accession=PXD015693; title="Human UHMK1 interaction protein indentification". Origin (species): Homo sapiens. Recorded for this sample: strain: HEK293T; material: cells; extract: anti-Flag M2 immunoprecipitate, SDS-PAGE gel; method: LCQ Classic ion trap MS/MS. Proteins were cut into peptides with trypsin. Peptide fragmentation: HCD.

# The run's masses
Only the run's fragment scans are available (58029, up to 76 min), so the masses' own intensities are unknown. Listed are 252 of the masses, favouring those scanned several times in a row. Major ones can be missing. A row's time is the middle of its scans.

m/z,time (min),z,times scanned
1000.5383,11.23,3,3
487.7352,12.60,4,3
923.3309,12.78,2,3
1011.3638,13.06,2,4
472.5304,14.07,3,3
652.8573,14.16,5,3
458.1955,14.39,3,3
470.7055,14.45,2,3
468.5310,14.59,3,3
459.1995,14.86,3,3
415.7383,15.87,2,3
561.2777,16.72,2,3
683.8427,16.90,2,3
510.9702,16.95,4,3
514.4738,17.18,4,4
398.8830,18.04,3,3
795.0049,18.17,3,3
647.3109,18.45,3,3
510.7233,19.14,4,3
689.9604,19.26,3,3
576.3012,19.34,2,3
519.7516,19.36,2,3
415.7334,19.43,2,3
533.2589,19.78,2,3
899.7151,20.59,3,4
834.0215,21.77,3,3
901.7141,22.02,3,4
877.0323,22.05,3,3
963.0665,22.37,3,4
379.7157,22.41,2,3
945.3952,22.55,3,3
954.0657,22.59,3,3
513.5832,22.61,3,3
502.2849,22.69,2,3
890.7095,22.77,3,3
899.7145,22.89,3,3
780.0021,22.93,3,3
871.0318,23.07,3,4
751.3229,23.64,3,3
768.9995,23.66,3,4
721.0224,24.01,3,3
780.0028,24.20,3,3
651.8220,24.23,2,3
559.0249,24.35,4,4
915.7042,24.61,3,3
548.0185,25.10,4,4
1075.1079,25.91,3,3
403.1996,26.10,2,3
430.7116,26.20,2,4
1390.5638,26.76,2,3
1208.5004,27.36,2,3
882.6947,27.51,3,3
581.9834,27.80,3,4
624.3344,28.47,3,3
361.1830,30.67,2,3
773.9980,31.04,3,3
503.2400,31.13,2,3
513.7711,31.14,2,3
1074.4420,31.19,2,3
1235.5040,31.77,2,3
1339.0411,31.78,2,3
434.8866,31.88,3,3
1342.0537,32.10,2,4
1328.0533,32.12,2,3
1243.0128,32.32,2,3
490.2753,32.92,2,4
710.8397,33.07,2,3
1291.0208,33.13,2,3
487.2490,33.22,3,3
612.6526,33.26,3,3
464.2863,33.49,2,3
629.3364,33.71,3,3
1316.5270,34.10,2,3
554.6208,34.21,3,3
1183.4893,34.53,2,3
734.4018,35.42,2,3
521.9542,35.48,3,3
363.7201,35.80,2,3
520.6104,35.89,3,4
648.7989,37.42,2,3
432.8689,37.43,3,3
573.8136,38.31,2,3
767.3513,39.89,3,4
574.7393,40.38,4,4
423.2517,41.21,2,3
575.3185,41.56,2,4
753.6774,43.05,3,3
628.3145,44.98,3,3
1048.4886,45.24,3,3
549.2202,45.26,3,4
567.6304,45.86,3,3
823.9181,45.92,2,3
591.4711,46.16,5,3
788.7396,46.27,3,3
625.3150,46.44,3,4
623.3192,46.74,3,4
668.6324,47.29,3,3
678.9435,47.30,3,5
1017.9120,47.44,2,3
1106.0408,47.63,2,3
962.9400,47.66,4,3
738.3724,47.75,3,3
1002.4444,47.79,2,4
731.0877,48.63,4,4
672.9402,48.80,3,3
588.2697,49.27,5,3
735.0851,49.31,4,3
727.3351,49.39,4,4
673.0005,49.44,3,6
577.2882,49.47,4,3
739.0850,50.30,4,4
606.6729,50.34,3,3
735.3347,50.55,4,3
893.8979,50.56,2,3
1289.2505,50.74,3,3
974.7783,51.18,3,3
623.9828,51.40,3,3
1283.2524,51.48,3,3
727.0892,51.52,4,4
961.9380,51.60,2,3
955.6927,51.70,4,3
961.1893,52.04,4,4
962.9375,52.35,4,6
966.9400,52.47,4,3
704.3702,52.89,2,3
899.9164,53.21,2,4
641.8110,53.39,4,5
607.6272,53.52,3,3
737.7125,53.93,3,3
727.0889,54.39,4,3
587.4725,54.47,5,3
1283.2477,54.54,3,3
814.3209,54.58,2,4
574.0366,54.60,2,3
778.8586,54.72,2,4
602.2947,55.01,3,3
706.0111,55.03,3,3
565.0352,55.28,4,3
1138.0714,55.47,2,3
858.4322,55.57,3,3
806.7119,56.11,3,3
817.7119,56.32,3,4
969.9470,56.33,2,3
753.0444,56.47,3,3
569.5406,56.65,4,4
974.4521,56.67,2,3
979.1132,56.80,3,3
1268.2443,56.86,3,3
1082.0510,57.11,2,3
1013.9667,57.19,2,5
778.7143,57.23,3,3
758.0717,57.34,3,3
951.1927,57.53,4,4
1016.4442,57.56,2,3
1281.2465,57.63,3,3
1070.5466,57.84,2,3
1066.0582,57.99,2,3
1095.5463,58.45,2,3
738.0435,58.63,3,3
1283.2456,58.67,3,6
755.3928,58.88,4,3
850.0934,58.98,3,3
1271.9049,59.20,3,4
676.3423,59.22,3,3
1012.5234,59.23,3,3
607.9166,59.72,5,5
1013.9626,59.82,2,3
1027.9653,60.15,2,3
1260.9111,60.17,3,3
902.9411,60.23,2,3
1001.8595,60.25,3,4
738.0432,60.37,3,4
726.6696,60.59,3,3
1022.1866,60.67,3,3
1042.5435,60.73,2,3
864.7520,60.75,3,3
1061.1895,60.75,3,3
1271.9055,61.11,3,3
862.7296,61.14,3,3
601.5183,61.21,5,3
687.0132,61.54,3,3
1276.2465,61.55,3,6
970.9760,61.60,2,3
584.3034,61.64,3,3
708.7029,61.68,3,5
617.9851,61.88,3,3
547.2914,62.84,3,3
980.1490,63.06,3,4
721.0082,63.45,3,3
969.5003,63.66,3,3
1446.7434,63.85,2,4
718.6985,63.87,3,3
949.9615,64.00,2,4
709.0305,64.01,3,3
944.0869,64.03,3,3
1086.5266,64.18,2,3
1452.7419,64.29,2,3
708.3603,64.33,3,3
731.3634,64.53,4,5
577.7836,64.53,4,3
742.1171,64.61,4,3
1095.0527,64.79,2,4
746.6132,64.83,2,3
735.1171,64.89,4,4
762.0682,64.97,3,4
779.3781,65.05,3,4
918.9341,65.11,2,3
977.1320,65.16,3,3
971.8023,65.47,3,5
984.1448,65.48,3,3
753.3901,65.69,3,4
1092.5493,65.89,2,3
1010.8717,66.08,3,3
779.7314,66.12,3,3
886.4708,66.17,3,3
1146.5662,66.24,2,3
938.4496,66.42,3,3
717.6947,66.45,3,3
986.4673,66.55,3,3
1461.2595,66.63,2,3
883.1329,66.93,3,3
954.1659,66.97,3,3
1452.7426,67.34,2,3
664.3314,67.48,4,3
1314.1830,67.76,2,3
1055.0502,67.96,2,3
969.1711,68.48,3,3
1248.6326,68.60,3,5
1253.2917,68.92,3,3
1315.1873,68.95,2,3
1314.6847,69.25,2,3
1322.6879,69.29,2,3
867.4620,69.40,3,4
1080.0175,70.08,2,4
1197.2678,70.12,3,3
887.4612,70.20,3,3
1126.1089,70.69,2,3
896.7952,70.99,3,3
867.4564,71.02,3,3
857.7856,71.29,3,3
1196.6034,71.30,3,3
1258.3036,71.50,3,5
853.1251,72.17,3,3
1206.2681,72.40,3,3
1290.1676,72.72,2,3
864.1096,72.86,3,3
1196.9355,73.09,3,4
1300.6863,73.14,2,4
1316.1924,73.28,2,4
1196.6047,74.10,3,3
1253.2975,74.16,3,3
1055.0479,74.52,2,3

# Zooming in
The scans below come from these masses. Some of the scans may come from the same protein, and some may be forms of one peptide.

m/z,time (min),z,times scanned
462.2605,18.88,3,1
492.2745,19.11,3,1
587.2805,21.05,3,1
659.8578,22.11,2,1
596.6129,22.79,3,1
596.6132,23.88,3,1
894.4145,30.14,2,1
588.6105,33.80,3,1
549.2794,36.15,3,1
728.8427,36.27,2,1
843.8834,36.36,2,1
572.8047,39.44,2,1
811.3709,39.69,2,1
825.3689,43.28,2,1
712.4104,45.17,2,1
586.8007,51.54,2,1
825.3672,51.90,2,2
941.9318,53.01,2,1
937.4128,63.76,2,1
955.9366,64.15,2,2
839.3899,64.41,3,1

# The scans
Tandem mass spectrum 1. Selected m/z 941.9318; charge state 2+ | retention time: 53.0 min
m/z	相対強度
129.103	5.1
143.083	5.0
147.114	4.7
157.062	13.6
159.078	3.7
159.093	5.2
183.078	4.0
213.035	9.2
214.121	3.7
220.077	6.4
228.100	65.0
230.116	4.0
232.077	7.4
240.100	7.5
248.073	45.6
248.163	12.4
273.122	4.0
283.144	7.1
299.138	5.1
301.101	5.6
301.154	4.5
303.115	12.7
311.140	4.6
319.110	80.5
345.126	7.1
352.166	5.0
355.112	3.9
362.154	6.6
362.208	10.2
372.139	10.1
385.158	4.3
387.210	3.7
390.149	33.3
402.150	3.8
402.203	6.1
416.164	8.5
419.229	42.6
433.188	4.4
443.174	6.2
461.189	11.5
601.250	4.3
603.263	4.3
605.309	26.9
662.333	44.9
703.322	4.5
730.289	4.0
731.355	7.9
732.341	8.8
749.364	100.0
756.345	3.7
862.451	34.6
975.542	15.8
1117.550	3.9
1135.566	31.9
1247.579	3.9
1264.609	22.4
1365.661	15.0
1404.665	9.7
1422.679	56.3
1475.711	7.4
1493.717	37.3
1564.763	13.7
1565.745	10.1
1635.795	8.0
Proposed sequence: SC[Carbamidomethyl]AAAGTEC[Carbamidomethyl]LISGWGNTK [99%]
From: Trypsin (P00761, Sus scrofa), a common contaminant
Identified fragments: y1-H2O (129.103), int AA (143.083), y1 (147.114), int GT (159.078), W immonium (159.093), int AAA (214.121), a2 (220.077), int AGT (230.116), int C[Carbamidomethyl]A (232.077), b2 (248.073), y2 (248.163), int GNT (273.122), b3-H2O (301.101), int AAGT (301.154), int C[Carbamidomethyl]AA (303.115), b3 (319.110), a4 (362.154), y3 (362.208), b4-H2O (372.139), int C[Carbamidomethyl]LI (387.210), b4 (390.149), y4-NH3 (402.203), y4 (419.229), a5 (433.188), b5-H2O (443.174), b5 (461.189), b7-H2O (601.250), y5 (605.309), y6 (662.333), b8-H2O (730.289), y7-H2O (731.355), y7-NH3 (732.341), y7 (749.364), y8 (862.451), y9 (975.542), y10-H2O (1117.550), y10 (1135.566), y11-NH3 (1247.579), y11 (1264.609), y12 (1365.661), y13-H2O (1404.665), y13 (1422.679), y14-H2O (1475.711), y14 (1493.717), y15 (1564.763), y16 (1635.795)

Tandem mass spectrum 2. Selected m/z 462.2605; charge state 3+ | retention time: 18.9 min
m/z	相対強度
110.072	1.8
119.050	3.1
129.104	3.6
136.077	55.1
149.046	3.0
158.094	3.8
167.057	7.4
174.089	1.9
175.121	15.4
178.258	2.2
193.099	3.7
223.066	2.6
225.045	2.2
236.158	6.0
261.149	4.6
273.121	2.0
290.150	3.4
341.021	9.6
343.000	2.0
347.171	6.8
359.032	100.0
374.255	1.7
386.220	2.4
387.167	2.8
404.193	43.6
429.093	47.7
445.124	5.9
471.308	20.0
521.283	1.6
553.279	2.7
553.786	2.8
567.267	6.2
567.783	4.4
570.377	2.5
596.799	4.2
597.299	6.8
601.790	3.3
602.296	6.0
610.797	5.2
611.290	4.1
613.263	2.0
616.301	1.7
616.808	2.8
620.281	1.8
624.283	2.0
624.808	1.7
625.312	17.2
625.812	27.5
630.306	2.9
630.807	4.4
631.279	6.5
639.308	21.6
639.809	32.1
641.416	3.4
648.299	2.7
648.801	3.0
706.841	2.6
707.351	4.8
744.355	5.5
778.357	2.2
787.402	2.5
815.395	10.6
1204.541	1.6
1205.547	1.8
Proposed sequence: REEESLAVPAKR [90%]
From: Uncharacterized protein C19orf47 (C19orf47, Q8N9M1)
Identified fragments: y1-NH3 (158.094), y1 (175.121), y4++ (236.158), y3 (374.255), y4 (471.308), y5 (570.377), b5-H2O (613.263), b5 (631.279), y6 (641.416), b6 (744.355), a7 (787.402), b7 (815.395)

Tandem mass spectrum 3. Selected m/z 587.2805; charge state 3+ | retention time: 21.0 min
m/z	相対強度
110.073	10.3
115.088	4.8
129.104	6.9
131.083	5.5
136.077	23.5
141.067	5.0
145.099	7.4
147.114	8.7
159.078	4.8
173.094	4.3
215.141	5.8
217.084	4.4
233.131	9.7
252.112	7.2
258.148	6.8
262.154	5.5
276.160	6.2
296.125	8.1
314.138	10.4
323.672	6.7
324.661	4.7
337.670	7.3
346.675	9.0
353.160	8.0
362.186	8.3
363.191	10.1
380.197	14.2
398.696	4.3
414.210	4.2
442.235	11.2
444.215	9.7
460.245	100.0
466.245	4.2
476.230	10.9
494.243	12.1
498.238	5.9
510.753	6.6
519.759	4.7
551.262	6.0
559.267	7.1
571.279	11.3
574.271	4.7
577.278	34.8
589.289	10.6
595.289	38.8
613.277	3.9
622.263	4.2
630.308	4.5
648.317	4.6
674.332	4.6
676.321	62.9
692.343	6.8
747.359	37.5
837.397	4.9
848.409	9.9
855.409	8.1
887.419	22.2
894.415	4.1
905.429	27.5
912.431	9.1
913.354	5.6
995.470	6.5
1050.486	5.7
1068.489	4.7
Proposed sequence: ELHNTPYGTASEPSEK [99%]
From: BTB/POZ domain-containing protein KCTD5 (KCTD5, Q9NXV2)
Identified fragments: H immonium (110.073), y1-H2O (129.104), int GT-CO (131.083), Y immonium (136.077), int GT-H2O (141.067), y1 (147.114), int GT (159.078), y3-H2O++ (173.094), a2 (215.141), int SE (217.084), int HN (252.112), y2-H2O (258.148), y2 (276.160), int SEP-H2O (296.125), int SEP (314.138), b6-H2O++ (337.670), b6++ (346.675), int HNT (353.160), b3-H2O (362.186), y3 (363.191), b3 (380.197), y4-H2O (442.235), y9-H2O++ (444.215), y4 (460.245), a4 (466.245), b4-H2O (476.230), b4 (494.243), b9-H2O++ (498.238), y5-H2O (571.279), y11-H2O++ (574.271), b5-H2O (577.278), y5 (589.289), b5 (595.289), b6-H2O (674.332), y6 (676.321), b6 (692.343), y7 (747.359), b7-H2O (837.397), y8 (848.409), b7 (855.409), y9-H2O (887.419), b8-H2O (894.415), y9 (905.429), b8 (912.431), b9-H2O (995.470), y10-H2O (1050.486), y10 (1068.489)

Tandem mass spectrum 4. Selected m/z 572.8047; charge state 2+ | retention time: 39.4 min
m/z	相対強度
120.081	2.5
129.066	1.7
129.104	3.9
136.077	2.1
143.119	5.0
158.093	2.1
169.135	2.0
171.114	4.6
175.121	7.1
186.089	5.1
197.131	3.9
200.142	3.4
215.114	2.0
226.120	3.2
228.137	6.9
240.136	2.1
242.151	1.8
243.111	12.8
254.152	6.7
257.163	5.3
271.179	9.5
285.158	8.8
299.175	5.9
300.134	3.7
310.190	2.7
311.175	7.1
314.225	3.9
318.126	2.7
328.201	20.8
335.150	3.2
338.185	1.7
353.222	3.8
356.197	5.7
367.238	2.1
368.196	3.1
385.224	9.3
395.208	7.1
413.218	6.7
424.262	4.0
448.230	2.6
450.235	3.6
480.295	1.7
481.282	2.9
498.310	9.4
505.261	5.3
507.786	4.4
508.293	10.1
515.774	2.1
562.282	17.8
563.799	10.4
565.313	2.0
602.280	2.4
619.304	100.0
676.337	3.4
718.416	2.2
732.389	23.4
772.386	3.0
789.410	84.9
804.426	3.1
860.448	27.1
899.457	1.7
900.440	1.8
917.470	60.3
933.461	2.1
Proposed sequence: GGIGAGLGGGLC[Carbamidomethyl]R [99%]
From: BTB/POZ domain-containing protein KCTD5 (KCTD5, Q9NXV2)
Identified fragments: int GA (129.066), int GI-CO (143.119), y1-NH3 (158.093), int GI (171.114), y1 (175.121), int GAG (186.089), a3 (200.142), b3 (228.137), int IGA (242.151), a4 (257.163), b4 (285.158), int GIGA (299.175), y2-NH3 (318.126), a5 (328.201), y2 (335.150), b5-H2O (338.185), b5 (356.197), a6 (385.224), y8++ (395.208), b6 (413.218), y4 (505.261), b7-H2O (508.293), y5 (562.282), precursor-H2O++ (563.799), b8-H2O (565.313), y6-NH3 (602.280), y6 (619.304), y7 (732.389), y8-NH3 (772.386), y8 (789.410), y9 (860.448), y10-NH3 (900.440), y10 (917.470)

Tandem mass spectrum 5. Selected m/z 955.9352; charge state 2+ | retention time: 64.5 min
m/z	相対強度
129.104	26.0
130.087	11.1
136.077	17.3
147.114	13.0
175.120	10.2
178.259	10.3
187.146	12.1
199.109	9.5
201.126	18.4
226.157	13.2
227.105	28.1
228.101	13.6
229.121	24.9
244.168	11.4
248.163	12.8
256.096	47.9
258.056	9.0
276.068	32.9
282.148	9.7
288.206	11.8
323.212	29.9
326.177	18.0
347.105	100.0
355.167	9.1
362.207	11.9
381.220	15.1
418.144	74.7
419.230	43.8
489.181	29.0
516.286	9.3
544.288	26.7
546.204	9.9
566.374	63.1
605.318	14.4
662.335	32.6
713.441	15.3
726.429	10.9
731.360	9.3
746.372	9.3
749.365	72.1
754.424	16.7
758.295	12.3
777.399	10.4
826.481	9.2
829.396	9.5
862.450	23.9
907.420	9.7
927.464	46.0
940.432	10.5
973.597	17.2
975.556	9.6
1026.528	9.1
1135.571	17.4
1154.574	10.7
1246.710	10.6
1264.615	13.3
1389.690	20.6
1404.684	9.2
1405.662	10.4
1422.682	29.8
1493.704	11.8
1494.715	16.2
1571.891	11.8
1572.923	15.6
Relative to scan 1, this peptide measures about 28.01 Da heavier. The peaks in common include scan 1's y3, y4, y6, y7, y8, y10, y11 and y13.
Proposed sequence: [Formyl]-SC[Carbamidomethyl]AAAGTEC[Carbamidomethyl]LISGWGNTK [85%]
From: Trypsin (P00761, Sus scrofa), a common contaminant
Identified fragments: y1-H2O (129.104), y1-NH3 (130.087), y1 (147.114), int IS (201.126), y2 (248.163), b2-H2O (258.056), b2 (276.068), b3 (347.105), y3 (362.207), b4 (418.144), y4 (419.230), b5 (489.181), b6 (546.204), y6 (662.335), y7-H2O (731.360), y7 (749.365), y8 (862.450), y10 (1135.571), y11 (1264.615), y13-H2O (1404.684), y13-NH3 (1405.662), y13 (1422.682)

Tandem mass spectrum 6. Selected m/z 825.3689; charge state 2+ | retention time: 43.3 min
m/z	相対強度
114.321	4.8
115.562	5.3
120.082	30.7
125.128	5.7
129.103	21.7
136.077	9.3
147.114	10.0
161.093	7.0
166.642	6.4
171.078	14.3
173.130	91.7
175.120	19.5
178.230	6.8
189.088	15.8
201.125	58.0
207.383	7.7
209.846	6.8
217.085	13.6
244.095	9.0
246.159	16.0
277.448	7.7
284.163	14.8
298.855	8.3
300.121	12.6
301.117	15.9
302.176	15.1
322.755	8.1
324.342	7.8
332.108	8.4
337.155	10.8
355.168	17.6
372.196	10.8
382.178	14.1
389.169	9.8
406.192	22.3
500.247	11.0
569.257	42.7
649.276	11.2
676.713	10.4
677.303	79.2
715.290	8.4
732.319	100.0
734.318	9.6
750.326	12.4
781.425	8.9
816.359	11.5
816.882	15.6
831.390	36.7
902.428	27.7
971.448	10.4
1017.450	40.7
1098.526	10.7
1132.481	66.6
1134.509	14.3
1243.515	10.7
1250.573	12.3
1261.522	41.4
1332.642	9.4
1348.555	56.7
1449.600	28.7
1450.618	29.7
Proposed sequence: SLTSEDS[Formyl]AVYYC[Carbamidomethyl]AR [90%]
Identified fragments: Y immonium (136.077), int TS-CO (161.093), int TS-H2O (171.078), a2 (173.130), y1 (175.120), int TS (189.088), b2 (201.125), int SE (217.085), y2 (246.159), b3-H2O (284.163), b3 (302.176), y3-NH3 (389.169), y3 (406.192), b5-H2O (500.247), y4 (569.257), y5-NH3 (715.290), y5 (732.319), precursor-H2O++ (816.359), y6 (831.390), y7 (902.428), y8 (1017.450), y9 (1132.481), y10-H2O (1243.515), y10 (1261.522), y11 (1348.555), y12 (1449.600)

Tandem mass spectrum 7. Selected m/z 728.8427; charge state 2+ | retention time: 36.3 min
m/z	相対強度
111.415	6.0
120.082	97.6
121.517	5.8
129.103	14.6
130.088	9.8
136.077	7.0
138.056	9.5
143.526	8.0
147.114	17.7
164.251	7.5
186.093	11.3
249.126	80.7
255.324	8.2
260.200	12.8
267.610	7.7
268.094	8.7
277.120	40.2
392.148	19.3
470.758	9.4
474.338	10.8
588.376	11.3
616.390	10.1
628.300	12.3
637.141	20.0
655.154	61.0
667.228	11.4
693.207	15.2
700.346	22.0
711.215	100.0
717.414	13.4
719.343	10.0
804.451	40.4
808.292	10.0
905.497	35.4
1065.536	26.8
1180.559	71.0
Proposed sequence: FEDC[Carbamidomethyl]TSENTLIK [99%]
From: Pre-mRNA-splicing factor ATP-dependent RNA helicase PRP16 (DHX38, Q92620)
Identified fragments: F immonium (120.082), y1-H2O (129.103), y1-NH3 (130.088), y1 (147.114), a2 (249.126), y2 (260.200), b2 (277.120), b3 (392.148), y4 (474.338), y5 (588.376), y6 (717.414), y7 (804.451), y8 (905.497), y9 (1065.536), y10 (1180.559)

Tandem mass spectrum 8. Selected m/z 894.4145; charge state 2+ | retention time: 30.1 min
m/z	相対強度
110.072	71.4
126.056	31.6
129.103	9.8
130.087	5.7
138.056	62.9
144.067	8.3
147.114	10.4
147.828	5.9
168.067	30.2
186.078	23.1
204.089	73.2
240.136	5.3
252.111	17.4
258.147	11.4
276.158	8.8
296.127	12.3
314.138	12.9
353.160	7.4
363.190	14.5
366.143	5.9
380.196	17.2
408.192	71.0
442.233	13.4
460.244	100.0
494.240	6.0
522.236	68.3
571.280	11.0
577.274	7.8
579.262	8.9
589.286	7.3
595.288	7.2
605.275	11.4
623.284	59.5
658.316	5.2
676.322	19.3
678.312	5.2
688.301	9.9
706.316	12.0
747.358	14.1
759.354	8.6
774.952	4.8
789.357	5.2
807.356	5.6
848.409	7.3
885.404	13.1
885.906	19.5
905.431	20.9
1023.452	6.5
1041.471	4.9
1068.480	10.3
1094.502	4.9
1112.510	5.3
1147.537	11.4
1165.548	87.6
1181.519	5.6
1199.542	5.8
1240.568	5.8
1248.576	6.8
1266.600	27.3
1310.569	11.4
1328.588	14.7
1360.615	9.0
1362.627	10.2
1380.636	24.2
Relative to scan 3, this peptide measures about 27.99 Da heavier. Recurring here: that scan's y2, y3, y4, y5, y6, y7, y8 and y9. Shifted by that mass: scan 3's b3 to 408.192, b4 to 522.236, b5 to 623.284.
Proposed sequence: [Formyl]-ELHNTPYGTASEPSEK [80%]
From: BTB/POZ domain-containing protein KCTD5 (KCTD5, Q9NXV2), if the peptide is right
Identified fragments: H immonium (110.072), y1-H2O (129.103), y1-NH3 (130.087), y1 (147.114), int HN (252.111), y2-H2O (258.147), y2 (276.158), int SEP-H2O (296.127), int SEP (314.138), int HNT (353.160), y3 (363.190), a3 (380.196), b3 (408.192), y4-H2O (442.233), y4 (460.244), a4 (494.240), b4 (522.236), y5-H2O (571.280), y5 (589.286), a5 (595.288), b5-H2O (605.275), b5 (623.284), y6-H2O (658.316), y6 (676.322), y7 (747.358), y14++ (759.354), y8 (848.409), precursor-H2O++ (885.404), precursor-NH3++ (885.906), y9 (905.431), b9 (1041.471), b10-H2O (1094.502), b10 (1112.510), y11-H2O (1147.537), y11 (1165.548), b11 (1199.542), y12-H2O (1248.576), y12 (1266.600), b12-H2O (1310.569), b12 (1328.588), y13-H2O (1362.627), y13 (1380.636)

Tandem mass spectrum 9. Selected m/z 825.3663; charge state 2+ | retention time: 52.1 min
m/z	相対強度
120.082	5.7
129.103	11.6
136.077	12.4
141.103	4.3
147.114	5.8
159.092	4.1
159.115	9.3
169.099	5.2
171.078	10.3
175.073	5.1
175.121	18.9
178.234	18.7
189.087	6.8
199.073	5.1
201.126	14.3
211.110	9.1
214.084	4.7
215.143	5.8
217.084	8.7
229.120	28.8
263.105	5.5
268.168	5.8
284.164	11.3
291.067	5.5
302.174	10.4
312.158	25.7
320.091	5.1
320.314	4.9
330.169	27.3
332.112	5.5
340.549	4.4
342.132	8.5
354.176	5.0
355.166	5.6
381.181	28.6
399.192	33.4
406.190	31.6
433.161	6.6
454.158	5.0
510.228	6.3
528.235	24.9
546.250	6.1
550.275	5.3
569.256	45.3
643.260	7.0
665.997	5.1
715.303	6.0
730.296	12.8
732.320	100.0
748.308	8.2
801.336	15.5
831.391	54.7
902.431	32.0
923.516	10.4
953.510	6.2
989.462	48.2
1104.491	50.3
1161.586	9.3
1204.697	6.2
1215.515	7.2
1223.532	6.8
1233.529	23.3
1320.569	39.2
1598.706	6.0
The same precursor as scan 6, but 9 min later. A modification may sit on another residue here, which would move the fragments between the two sites. Shared peaks include that scan's y1, y3, y4, y5, y6 and y7.
Proposed sequence: [Formyl]-SLTSEDSAVYYC[Carbamidomethyl]AR [85%] or S[Formyl]LTSEDSAVYYC[Carbamidomethyl]AR [5%]
Same sequence; the site is what is uncertain.
Identified fragments for the first candidate: Y immonium (136.077), int TS-H2O (171.078), y1 (175.121), int TS (189.087), int SE-H2O (199.073), a2 (201.126), b2-H2O (211.110), int LT (215.143), int SE (217.084), b2 (229.120), a3 (302.174), b3-H2O (312.158), b3 (330.169), int SED (332.112), b4-H2O (399.192), y3 (406.190), int TSED (433.161), b5-H2O (528.235), b5 (546.250), y4 (569.256), b6-H2O (643.260), b7-H2O (730.296), y5 (732.320), b7 (748.308), b8-H2O (801.336), y6 (831.391), y7 (902.431), y8 (989.462), y9 (1104.491), y10-H2O (1215.515), y10 (1233.529), y11 (1320.569)

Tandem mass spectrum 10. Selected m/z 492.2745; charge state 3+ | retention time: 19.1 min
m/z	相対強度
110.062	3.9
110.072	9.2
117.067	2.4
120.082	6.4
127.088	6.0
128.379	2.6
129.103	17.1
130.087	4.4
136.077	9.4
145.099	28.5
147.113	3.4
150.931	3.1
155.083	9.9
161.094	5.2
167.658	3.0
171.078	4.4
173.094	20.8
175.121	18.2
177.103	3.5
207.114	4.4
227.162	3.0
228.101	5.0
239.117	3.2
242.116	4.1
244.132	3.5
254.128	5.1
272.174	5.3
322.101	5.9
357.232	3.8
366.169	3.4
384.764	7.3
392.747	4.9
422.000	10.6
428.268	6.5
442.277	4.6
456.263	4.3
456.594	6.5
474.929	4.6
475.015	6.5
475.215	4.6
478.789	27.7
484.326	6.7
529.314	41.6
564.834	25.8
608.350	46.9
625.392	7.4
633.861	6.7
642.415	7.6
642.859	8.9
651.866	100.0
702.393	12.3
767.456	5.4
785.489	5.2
Proposed sequence: ATSSATTAAAPTLRR [99%]
From: Uncharacterized protein C19orf47 (C19orf47, Q8N9M1)
Identified fragments: a2 (145.099), b2-H2O (155.083), b2 (173.094), y1 (175.121), b3-H2O (242.116), int TAA (244.132), y6++ (357.232), y7++ (392.747), y8++ (428.268), y9++ (478.789), y10++ (529.314), y11++ (564.834), y12++ (608.350), y5 (642.415), y13-H2O++ (642.859), y13++ (651.866), y14++ (702.393), y7-NH3 (767.456)

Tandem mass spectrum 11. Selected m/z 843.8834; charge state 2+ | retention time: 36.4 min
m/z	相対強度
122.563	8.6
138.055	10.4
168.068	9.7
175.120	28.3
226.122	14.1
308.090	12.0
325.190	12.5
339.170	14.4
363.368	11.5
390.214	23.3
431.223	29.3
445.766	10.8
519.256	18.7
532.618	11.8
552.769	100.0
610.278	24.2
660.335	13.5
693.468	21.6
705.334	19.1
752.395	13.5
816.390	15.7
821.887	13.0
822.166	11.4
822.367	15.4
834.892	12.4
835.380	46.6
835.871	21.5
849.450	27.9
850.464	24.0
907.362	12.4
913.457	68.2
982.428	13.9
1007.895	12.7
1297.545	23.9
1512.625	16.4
Proposed sequence: [Gln->pyro-Glu]-QINEDNERWETNR [99%]
From: Pre-mRNA-splicing factor ATP-dependent RNA helicase PRP16 (DHX38, Q92620)
Identified fragments: y1 (175.120), b3 (339.170), y3 (390.214), y6++ (431.223), y4 (519.256), y8++ (552.769), y9++ (610.278), y5 (705.334), precursor-H2O++ (834.892), precursor-NH3++ (835.380), b8 (982.428), b10 (1297.545), b12 (1512.625)

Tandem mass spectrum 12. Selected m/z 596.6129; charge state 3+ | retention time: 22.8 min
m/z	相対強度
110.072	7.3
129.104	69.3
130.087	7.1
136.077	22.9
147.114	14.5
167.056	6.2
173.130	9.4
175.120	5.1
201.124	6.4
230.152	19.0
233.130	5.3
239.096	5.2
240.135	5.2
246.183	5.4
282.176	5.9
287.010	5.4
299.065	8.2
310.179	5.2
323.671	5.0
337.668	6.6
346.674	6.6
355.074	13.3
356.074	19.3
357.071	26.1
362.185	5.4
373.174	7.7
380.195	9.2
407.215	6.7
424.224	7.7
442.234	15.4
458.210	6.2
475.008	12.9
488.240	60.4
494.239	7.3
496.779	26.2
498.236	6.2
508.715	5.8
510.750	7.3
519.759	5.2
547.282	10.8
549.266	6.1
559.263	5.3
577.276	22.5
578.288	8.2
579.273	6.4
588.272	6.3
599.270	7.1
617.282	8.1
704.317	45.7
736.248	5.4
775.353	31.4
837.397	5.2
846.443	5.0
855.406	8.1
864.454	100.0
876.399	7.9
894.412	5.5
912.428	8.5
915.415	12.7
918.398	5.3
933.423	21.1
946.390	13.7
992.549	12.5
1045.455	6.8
Relative to scan 3, this peptide measures about 28.00 Da heavier. Shared peaks include scan 3's b3, b4, b6++, b7, b8 and y1. Shifted by that mass: scan 3's y4 to 488.240, y5 to 617.282, y6 to 704.317, y7 to 775.353, y8 to 876.399.
Proposed sequence: ELHNTPYGTASEPS[Formyl]EK [85%]
From: BTB/POZ domain-containing protein KCTD5 (KCTD5, Q9NXV2)
Identified fragments: H immonium (110.072), y1-H2O (129.104), y1-NH3 (130.087), Y immonium (136.077), y1 (147.114), b6-H2O++ (337.668), b6++ (346.674), b3-H2O (362.185), y3-H2O (373.174), b3 (380.195), y9-H2O++ (458.210), y4 (488.240), b4 (494.239), b9-H2O++ (498.236), b5-H2O (577.276), y11-H2O++ (588.272), y5-H2O (599.270), y5 (617.282), y6 (704.317), y7 (775.353), b7-H2O (837.397), b7 (855.406), y8 (876.399), b8-H2O (894.412), b8 (912.428), y9-H2O (915.415), y9 (933.423)

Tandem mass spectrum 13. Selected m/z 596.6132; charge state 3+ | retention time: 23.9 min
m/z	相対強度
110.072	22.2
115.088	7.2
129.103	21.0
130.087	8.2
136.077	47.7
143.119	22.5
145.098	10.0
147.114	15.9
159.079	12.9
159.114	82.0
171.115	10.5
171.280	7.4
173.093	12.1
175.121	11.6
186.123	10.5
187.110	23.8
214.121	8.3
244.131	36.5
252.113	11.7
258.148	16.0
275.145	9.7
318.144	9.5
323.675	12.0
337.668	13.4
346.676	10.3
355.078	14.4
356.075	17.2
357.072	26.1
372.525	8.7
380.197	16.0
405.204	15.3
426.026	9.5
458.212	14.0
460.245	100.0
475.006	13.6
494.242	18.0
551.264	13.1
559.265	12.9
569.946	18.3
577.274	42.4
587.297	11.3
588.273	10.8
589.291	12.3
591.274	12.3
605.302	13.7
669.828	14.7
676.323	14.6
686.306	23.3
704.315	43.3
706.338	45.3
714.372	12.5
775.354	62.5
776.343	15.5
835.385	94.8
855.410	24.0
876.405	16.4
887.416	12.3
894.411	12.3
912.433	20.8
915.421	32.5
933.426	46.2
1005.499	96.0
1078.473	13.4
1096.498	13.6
Same precursor as scan 12. A modification may sit on another residue here, which would move the fragments between the two sites. Recurring here: that scan's b6++, b7, b8, y1, y6, y7, y8 and y9.
Proposed sequence: ELHNTPYGTAS[Formyl]EPSEK [90%]
From: BTB/POZ domain-containing protein KCTD5 (KCTD5, Q9NXV2)
Identified fragments: H immonium (110.072), y1-H2O (129.103), y1-NH3 (130.087), Y immonium (136.077), y1 (147.114), int GT (159.079), y3-H2O++ (173.093), int HN (252.113), y2-H2O (258.148), b6-H2O++ (337.668), b6++ (346.676), b3 (380.197), y9-H2O++ (458.212), y4 (460.245), b4 (494.242), b5-H2O (577.274), y11-H2O++ (588.273), y5 (589.291), b11-H2O++ (591.274), y6-H2O (686.306), y6 (704.315), y7 (775.354), b7 (855.410), y8 (876.405), b8 (912.433), y9-H2O (915.421), y9 (933.426), y10-H2O (1078.473), y10 (1096.498)

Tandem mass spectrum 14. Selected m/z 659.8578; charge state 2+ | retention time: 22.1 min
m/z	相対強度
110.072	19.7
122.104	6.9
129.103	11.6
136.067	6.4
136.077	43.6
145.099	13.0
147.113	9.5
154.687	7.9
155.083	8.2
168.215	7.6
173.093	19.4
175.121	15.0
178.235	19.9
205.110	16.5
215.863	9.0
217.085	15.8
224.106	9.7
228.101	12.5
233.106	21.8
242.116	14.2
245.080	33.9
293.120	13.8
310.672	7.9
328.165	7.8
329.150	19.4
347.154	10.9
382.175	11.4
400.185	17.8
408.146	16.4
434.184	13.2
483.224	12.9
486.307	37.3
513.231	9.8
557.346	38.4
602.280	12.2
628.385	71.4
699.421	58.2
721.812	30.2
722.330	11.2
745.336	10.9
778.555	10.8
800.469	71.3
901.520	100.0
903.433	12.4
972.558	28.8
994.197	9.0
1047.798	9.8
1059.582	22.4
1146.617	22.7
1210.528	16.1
Against scan 10, the neutral mass is about 156.10 Da lighter. The peaks in common include scan 10's b2 and y1. Shifted by that mass: scan 10's y5 to 486.307 (y4 here).
Proposed sequence: ATSSATTAAAPTLR [99%]
From: Uncharacterized protein C19orf47 (C19orf47, Q8N9M1)
Identified fragments: a2 (145.099), b2-H2O (155.083), b2 (173.093), y1 (175.121), b3-H2O (242.116), b4-H2O (329.150), b4 (347.154), b5-H2O (400.185), y4 (486.307), y5 (557.346), b7-H2O (602.280), y6 (628.385), y7 (699.421), y8 (800.469), y9 (901.520), y10 (972.558), y11 (1059.582), y12 (1146.617)

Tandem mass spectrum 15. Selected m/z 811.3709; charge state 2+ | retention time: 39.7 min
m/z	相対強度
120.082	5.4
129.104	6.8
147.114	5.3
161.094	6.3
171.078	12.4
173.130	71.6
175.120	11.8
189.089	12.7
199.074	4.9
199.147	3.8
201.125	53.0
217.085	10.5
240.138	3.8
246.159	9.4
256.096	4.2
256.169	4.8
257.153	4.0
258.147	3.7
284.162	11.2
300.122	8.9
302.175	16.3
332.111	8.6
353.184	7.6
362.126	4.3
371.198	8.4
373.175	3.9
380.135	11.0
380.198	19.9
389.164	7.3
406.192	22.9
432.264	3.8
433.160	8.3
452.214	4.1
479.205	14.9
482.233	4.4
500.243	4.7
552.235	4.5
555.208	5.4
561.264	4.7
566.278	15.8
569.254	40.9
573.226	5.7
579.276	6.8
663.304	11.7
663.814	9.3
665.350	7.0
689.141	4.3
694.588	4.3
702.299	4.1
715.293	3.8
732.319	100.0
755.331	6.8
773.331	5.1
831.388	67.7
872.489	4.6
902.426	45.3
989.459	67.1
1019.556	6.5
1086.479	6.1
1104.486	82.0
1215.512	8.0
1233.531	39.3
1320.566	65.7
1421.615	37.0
Against scan 9, the neutral mass is about 27.99 Da lighter. Shared peaks include that scan's y4, y5, y6, y7, y8, y9, y10 and y11. Moved by the same mass: that scan's b2 to 201.125, b3 to 302.175.
Proposed sequence: SLTSEDSAVYYC[Carbamidomethyl]AR [99%]
Identified fragments: int TS-CO (161.094), int TS-H2O (171.078), a2 (173.130), y1 (175.120), int TS (189.089), int SE-H2O (199.074), b2 (201.125), int SE (217.085), int SAV-H2O (240.138), y2 (246.159), int SAV (258.147), b3-H2O (284.162), b3 (302.175), int SED (332.111), b4-H2O (371.198), int DSAV (373.175), y3-NH3 (389.164), y3 (406.192), int TSED (433.160), b5-H2O (500.243), y4 (569.254), b7-H2O (702.299), y5-NH3 (715.293), y5 (732.319), b8-H2O (773.331), y6 (831.388), y7 (902.426), y8 (989.459), y9-H2O (1086.479), y9 (1104.486), y10-H2O (1215.512), y10 (1233.531), y11 (1320.566), y12 (1421.615)

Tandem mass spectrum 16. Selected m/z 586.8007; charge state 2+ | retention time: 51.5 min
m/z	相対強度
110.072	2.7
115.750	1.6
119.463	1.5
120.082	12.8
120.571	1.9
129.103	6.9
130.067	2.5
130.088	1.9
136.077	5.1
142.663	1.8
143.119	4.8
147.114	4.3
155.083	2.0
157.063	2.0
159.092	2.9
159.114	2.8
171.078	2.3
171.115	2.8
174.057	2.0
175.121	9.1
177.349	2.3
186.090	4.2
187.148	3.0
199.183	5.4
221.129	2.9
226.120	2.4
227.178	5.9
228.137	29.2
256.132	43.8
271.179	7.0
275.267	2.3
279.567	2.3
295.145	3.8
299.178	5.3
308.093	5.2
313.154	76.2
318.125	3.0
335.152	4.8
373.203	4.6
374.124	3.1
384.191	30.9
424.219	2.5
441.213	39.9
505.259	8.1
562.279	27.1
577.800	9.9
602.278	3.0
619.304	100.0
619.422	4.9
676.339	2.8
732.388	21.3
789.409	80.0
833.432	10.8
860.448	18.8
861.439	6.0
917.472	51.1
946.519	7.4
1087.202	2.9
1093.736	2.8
Compared with scan 4, this peptide measures about 27.99 Da heavier. The peaks in common include scan 4's y2, y4, y5, y6, y7, y8, y9 and y10. Moved by the same mass: that scan's b3 to 256.132, b4 to 313.154, b5 to 384.191, b6 to 441.213.
Proposed sequence: [Formyl]-GGIGAGLGGGLC[Carbamidomethyl]R [90%]
From: BTB/POZ domain-containing protein KCTD5 (KCTD5, Q9NXV2)
Identified fragments: int GI-CO (143.119), int GI (171.115), y1 (175.121), int GAG (186.090), a3 (228.137), b3 (256.132), b4-H2O (295.145), b4 (313.154), y2-NH3 (318.125), y2 (335.152), b5 (384.191), b6 (441.213), y4 (505.259), y5 (562.279), precursor-H2O++ (577.800), y6-NH3 (602.278), y6 (619.304), y7 (732.388), y8 (789.409), y9 (860.448), y10 (917.472)

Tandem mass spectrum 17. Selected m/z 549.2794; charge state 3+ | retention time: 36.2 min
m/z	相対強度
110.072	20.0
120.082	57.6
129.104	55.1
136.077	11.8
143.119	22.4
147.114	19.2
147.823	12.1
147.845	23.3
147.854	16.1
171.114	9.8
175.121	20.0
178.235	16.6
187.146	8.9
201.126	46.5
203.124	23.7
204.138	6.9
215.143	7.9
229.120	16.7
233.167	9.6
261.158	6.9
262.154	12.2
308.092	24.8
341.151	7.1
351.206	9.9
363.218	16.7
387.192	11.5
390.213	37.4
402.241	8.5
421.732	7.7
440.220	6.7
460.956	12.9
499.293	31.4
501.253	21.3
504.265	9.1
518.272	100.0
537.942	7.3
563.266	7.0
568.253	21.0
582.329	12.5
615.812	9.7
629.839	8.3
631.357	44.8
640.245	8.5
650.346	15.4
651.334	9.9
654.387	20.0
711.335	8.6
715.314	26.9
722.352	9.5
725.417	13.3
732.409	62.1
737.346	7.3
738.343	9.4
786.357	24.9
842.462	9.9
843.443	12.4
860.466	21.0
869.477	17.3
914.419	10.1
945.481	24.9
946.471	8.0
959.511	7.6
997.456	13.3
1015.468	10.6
Proposed sequence: KYEM[Oxidation]FAQTLQQSR [99%]
From: Transitional endoplasmic reticulum ATPase (VCP, P55072)
Identified fragments: F immonium (120.082), Y immonium (136.077), y1 (175.121), int TL-CO (187.146), int TL (215.143), y2 (262.154), y3 (390.213), y7-H2O++ (421.732), y4-NH3 (501.253), y4 (518.272), b4 (568.253), y5 (631.357), b5 (715.314), y6 (732.409), b6 (786.357), y7-H2O (842.462), y7-NH3 (843.443), y7 (860.466), b7 (914.419), b8-H2O (997.456), b8 (1015.468)

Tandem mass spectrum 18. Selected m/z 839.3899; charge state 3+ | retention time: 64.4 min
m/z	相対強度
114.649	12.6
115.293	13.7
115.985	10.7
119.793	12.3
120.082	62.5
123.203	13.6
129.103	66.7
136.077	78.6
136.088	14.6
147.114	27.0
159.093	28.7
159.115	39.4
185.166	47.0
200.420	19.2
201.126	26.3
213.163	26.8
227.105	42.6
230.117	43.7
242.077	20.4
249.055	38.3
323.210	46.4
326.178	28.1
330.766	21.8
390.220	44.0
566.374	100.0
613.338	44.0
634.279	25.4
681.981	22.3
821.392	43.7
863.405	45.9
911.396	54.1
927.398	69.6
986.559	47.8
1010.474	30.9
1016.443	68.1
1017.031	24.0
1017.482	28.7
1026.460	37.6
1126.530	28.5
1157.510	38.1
Proposed sequence: VLQC[Carbamidomethyl]QEEELTQMVSTM[Oxidation]SDGWK isolated at M+1 [80%] or VLQC[Carbamidomethyl]QEEELTQM[Oxidation]VSTMSDGWK isolated at M+1 [10%]
Same sequence; the site is what is uncertain.
From: BTB/POZ domain-containing protein KCTD5 (KCTD5, Q9NXV2) (or a close relative)
Identified fragments for the first candidate: y1-H2O (129.103), y1 (147.114), W immonium (159.093), a2 (185.166), b2 (213.163), b3-H2O (323.210), y3 (390.220), y11-H2O++ (634.279), y8-CH4SO (863.405), y8 (927.398), b8 (1016.443), y9 (1026.460), y10 (1157.510)

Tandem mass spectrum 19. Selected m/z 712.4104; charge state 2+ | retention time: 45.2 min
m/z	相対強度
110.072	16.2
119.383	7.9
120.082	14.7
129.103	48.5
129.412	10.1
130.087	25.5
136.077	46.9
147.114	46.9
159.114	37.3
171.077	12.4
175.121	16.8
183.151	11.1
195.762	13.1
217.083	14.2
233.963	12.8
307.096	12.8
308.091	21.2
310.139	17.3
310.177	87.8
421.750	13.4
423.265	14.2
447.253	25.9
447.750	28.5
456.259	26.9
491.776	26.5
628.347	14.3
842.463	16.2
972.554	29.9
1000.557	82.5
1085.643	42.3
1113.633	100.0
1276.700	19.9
Proposed sequence: KLEPFQKELYK isolated at M+1 [35%]
From: Zinc finger protein 483 (ZNF483, Q8TF39), if the peptide is right
Identified fragments: F immonium (120.082), y1-H2O (129.103), y1-NH3 (130.087), Y immonium (136.077), y1 (147.114), y2 (310.177), y3 (423.265), b8-H2O++ (491.776), a8 (972.554), b8 (1000.557), a9 (1085.643), b9 (1113.633), b10 (1276.700)

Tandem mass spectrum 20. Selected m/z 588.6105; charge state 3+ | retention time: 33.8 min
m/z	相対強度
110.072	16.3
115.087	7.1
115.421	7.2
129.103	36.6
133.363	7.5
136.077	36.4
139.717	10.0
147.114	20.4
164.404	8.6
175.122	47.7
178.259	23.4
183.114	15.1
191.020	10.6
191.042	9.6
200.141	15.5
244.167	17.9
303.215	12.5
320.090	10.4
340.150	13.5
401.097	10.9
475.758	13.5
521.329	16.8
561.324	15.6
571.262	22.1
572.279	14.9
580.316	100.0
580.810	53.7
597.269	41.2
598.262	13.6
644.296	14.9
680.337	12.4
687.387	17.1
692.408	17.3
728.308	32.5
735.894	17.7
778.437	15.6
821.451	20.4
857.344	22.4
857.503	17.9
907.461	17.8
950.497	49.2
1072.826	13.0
Proposed sequence: [Formyl]-RPAEDMEEEQAFKR [30%]
From: Heterogeneous nuclear ribonucleoprotein K (HNRNPK, P61978), if the peptide is right
Identified fragments: y1 (175.122), y2 (303.215), y4 (521.329), b5 (597.269), b6 (728.308), y6 (778.437), b7 (857.344), y7 (907.461)

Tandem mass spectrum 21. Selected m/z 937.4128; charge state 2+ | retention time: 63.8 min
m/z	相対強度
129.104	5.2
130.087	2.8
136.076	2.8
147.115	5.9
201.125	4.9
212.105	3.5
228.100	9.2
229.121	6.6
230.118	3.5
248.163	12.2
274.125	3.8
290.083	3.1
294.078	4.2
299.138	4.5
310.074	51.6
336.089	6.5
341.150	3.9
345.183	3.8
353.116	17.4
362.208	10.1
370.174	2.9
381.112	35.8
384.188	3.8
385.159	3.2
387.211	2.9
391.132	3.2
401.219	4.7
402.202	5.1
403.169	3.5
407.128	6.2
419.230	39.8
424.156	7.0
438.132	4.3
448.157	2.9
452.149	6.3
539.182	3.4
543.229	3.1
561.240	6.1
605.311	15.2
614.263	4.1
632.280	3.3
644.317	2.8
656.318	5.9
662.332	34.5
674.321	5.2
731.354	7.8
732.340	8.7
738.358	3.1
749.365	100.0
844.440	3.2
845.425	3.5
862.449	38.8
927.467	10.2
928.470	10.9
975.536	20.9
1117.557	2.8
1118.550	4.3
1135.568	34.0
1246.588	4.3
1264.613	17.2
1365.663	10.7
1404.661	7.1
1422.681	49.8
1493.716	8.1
Relative to scan 1, this peptide measures about 9.04 Da lighter. Shared peaks include that scan's y7, y8, y9, y10, y11, y12, y13 and y14. Moved by the same mass: scan 1's b3 to 310.074, b4 to 381.112, b5 to 452.149.
Proposed sequence: SC[Trioxidation]AAAGTEC[Carbamidomethyl]LISGWGNTK [85%]
From: Trypsin (P00761, Sus scrofa), a common contaminant
Identified fragments: y1-H2O (129.104), y1-NH3 (130.087), y1 (147.115), int IS (201.125), int AGT-H2O (212.105), int AGT (230.118), y2 (248.163), int C[Carbamidomethyl]L (274.125), int EC[Carbamidomethyl] (290.083), int C[Trioxidation]AA (294.078), b3 (310.074), y3-NH3 (345.183), a4 (353.116), y3 (362.208), b4 (381.112), int EC[Carbamidomethyl]L-H2O (385.159), int C[Carbamidomethyl]LI (387.211), int TEC[Carbamidomethyl] (391.132), y4-H2O (401.219), y4-NH3 (402.202), int EC[Carbamidomethyl]L (403.169), y4 (419.230), a5 (424.156), int GTEC[Carbamidomethyl] (448.157), b5 (452.149), y5 (605.311), y6-H2O (644.317), y6 (662.332), y7-H2O (731.354), y7-NH3 (732.340), y14-H2O++ (738.358), y7 (749.365), y8-H2O (844.440), y8-NH3 (845.425), y8 (862.449), y9 (975.536), y10-H2O (1117.557), y10-NH3 (1118.550), y10 (1135.568), y11 (1264.613), y12 (1365.663), y13-H2O (1404.661), y13 (1422.681), y14 (1493.716)

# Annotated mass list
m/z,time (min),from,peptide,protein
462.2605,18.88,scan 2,REEESLAVPAKR,C19orf47
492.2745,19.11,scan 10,ATSSATTAAAPTLRR,C19orf47
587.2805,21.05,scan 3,ELHNTPYGTASEPSEK,KCTD5
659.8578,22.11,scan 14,ATSSATTAAAPTLR,C19orf47
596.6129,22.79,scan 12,ELHNTPYGTASEPS[Formyl]EK,KCTD5
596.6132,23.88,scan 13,ELHNTPYGTAS[Formyl]EPSEK,KCTD5
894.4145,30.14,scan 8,[Formyl]-ELHNTPYGTASEPSEK (uncertain),"KCTD5, if the peptide is right"
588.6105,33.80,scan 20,[Formyl]-RPAEDMEEEQAFKR (only a guess),"HNRNPK, if the peptide is right"
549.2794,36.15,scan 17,KYEM[Oxidation]FAQTLQQSR,VCP
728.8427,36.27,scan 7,FEDC[Carbamidomethyl]TSENTLIK,DHX38
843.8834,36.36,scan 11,[Gln->pyro-Glu]-QINEDNERWETNR,DHX38
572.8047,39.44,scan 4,GGIGAGLGGGLC[Carbamidomethyl]R,KCTD5
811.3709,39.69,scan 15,SLTSEDSAVYYC[Carbamidomethyl]AR,-
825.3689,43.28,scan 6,SLTSEDS[Formyl]AVYYC[Carbamidomethyl]AR,-
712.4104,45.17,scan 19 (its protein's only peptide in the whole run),KLEPFQKELYK isolated at M+1 (only a guess),"ZNF483, if the peptide is right (rests on one peptide)"
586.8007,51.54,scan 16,[Formyl]-GGIGAGLGGGLC[Carbamidomethyl]R,KCTD5
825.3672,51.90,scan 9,[Formyl]-SLTSEDSAVYYC[Carbamidomethyl]AR (site uncertain),-
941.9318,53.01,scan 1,SC[Carbamidomethyl]AAAGTEC[Carbamidomethyl]LISGWGNTK,"Trypsin (P00761) of Sus scrofa, a contaminant"
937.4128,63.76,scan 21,SC[Trioxidation]AAAGTEC[Carbamidomethyl]LISGWGNTK,"Trypsin (P00761) of Sus scrofa, a contaminant"
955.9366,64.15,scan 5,[Formyl]-SC[Carbamidomethyl]AAAGTEC[Carbamidomethyl]LISGWGNTK,"Trypsin (P00761) of Sus scrofa, a contaminant"
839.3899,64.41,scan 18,VLQC[Carbamidomethyl]QEEELTQMVSTM[Oxidation]SDGWK isolated at M+1 (site uncertain),KCTD5 (or a close relative)

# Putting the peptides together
- Scans 2, 10 and 14: 3 peptides of Uncharacterized protein C19orf47 (C19orf47, Q8N9M1). These scans cover residues 189-200 and 317-331 of its 422 residues.
- Scans 3, 4, 12, 13, 16 and 18: 3 peptides of BTB/POZ domain-containing protein KCTD5 (KCTD5, Q9NXV2). These scans cover residues 14-26, 160-180 and 208-223 of its 234 residues. 1 of the peptides could also come from a close relative. Scan 8 may belong here too.
- Scans 7 and 11: 2 peptides of Pre-mRNA-splicing factor ATP-dependent RNA helicase PRP16 (DHX38, Q92620). These scans cover residues 369-381 and 615-626 of its 1227 residues.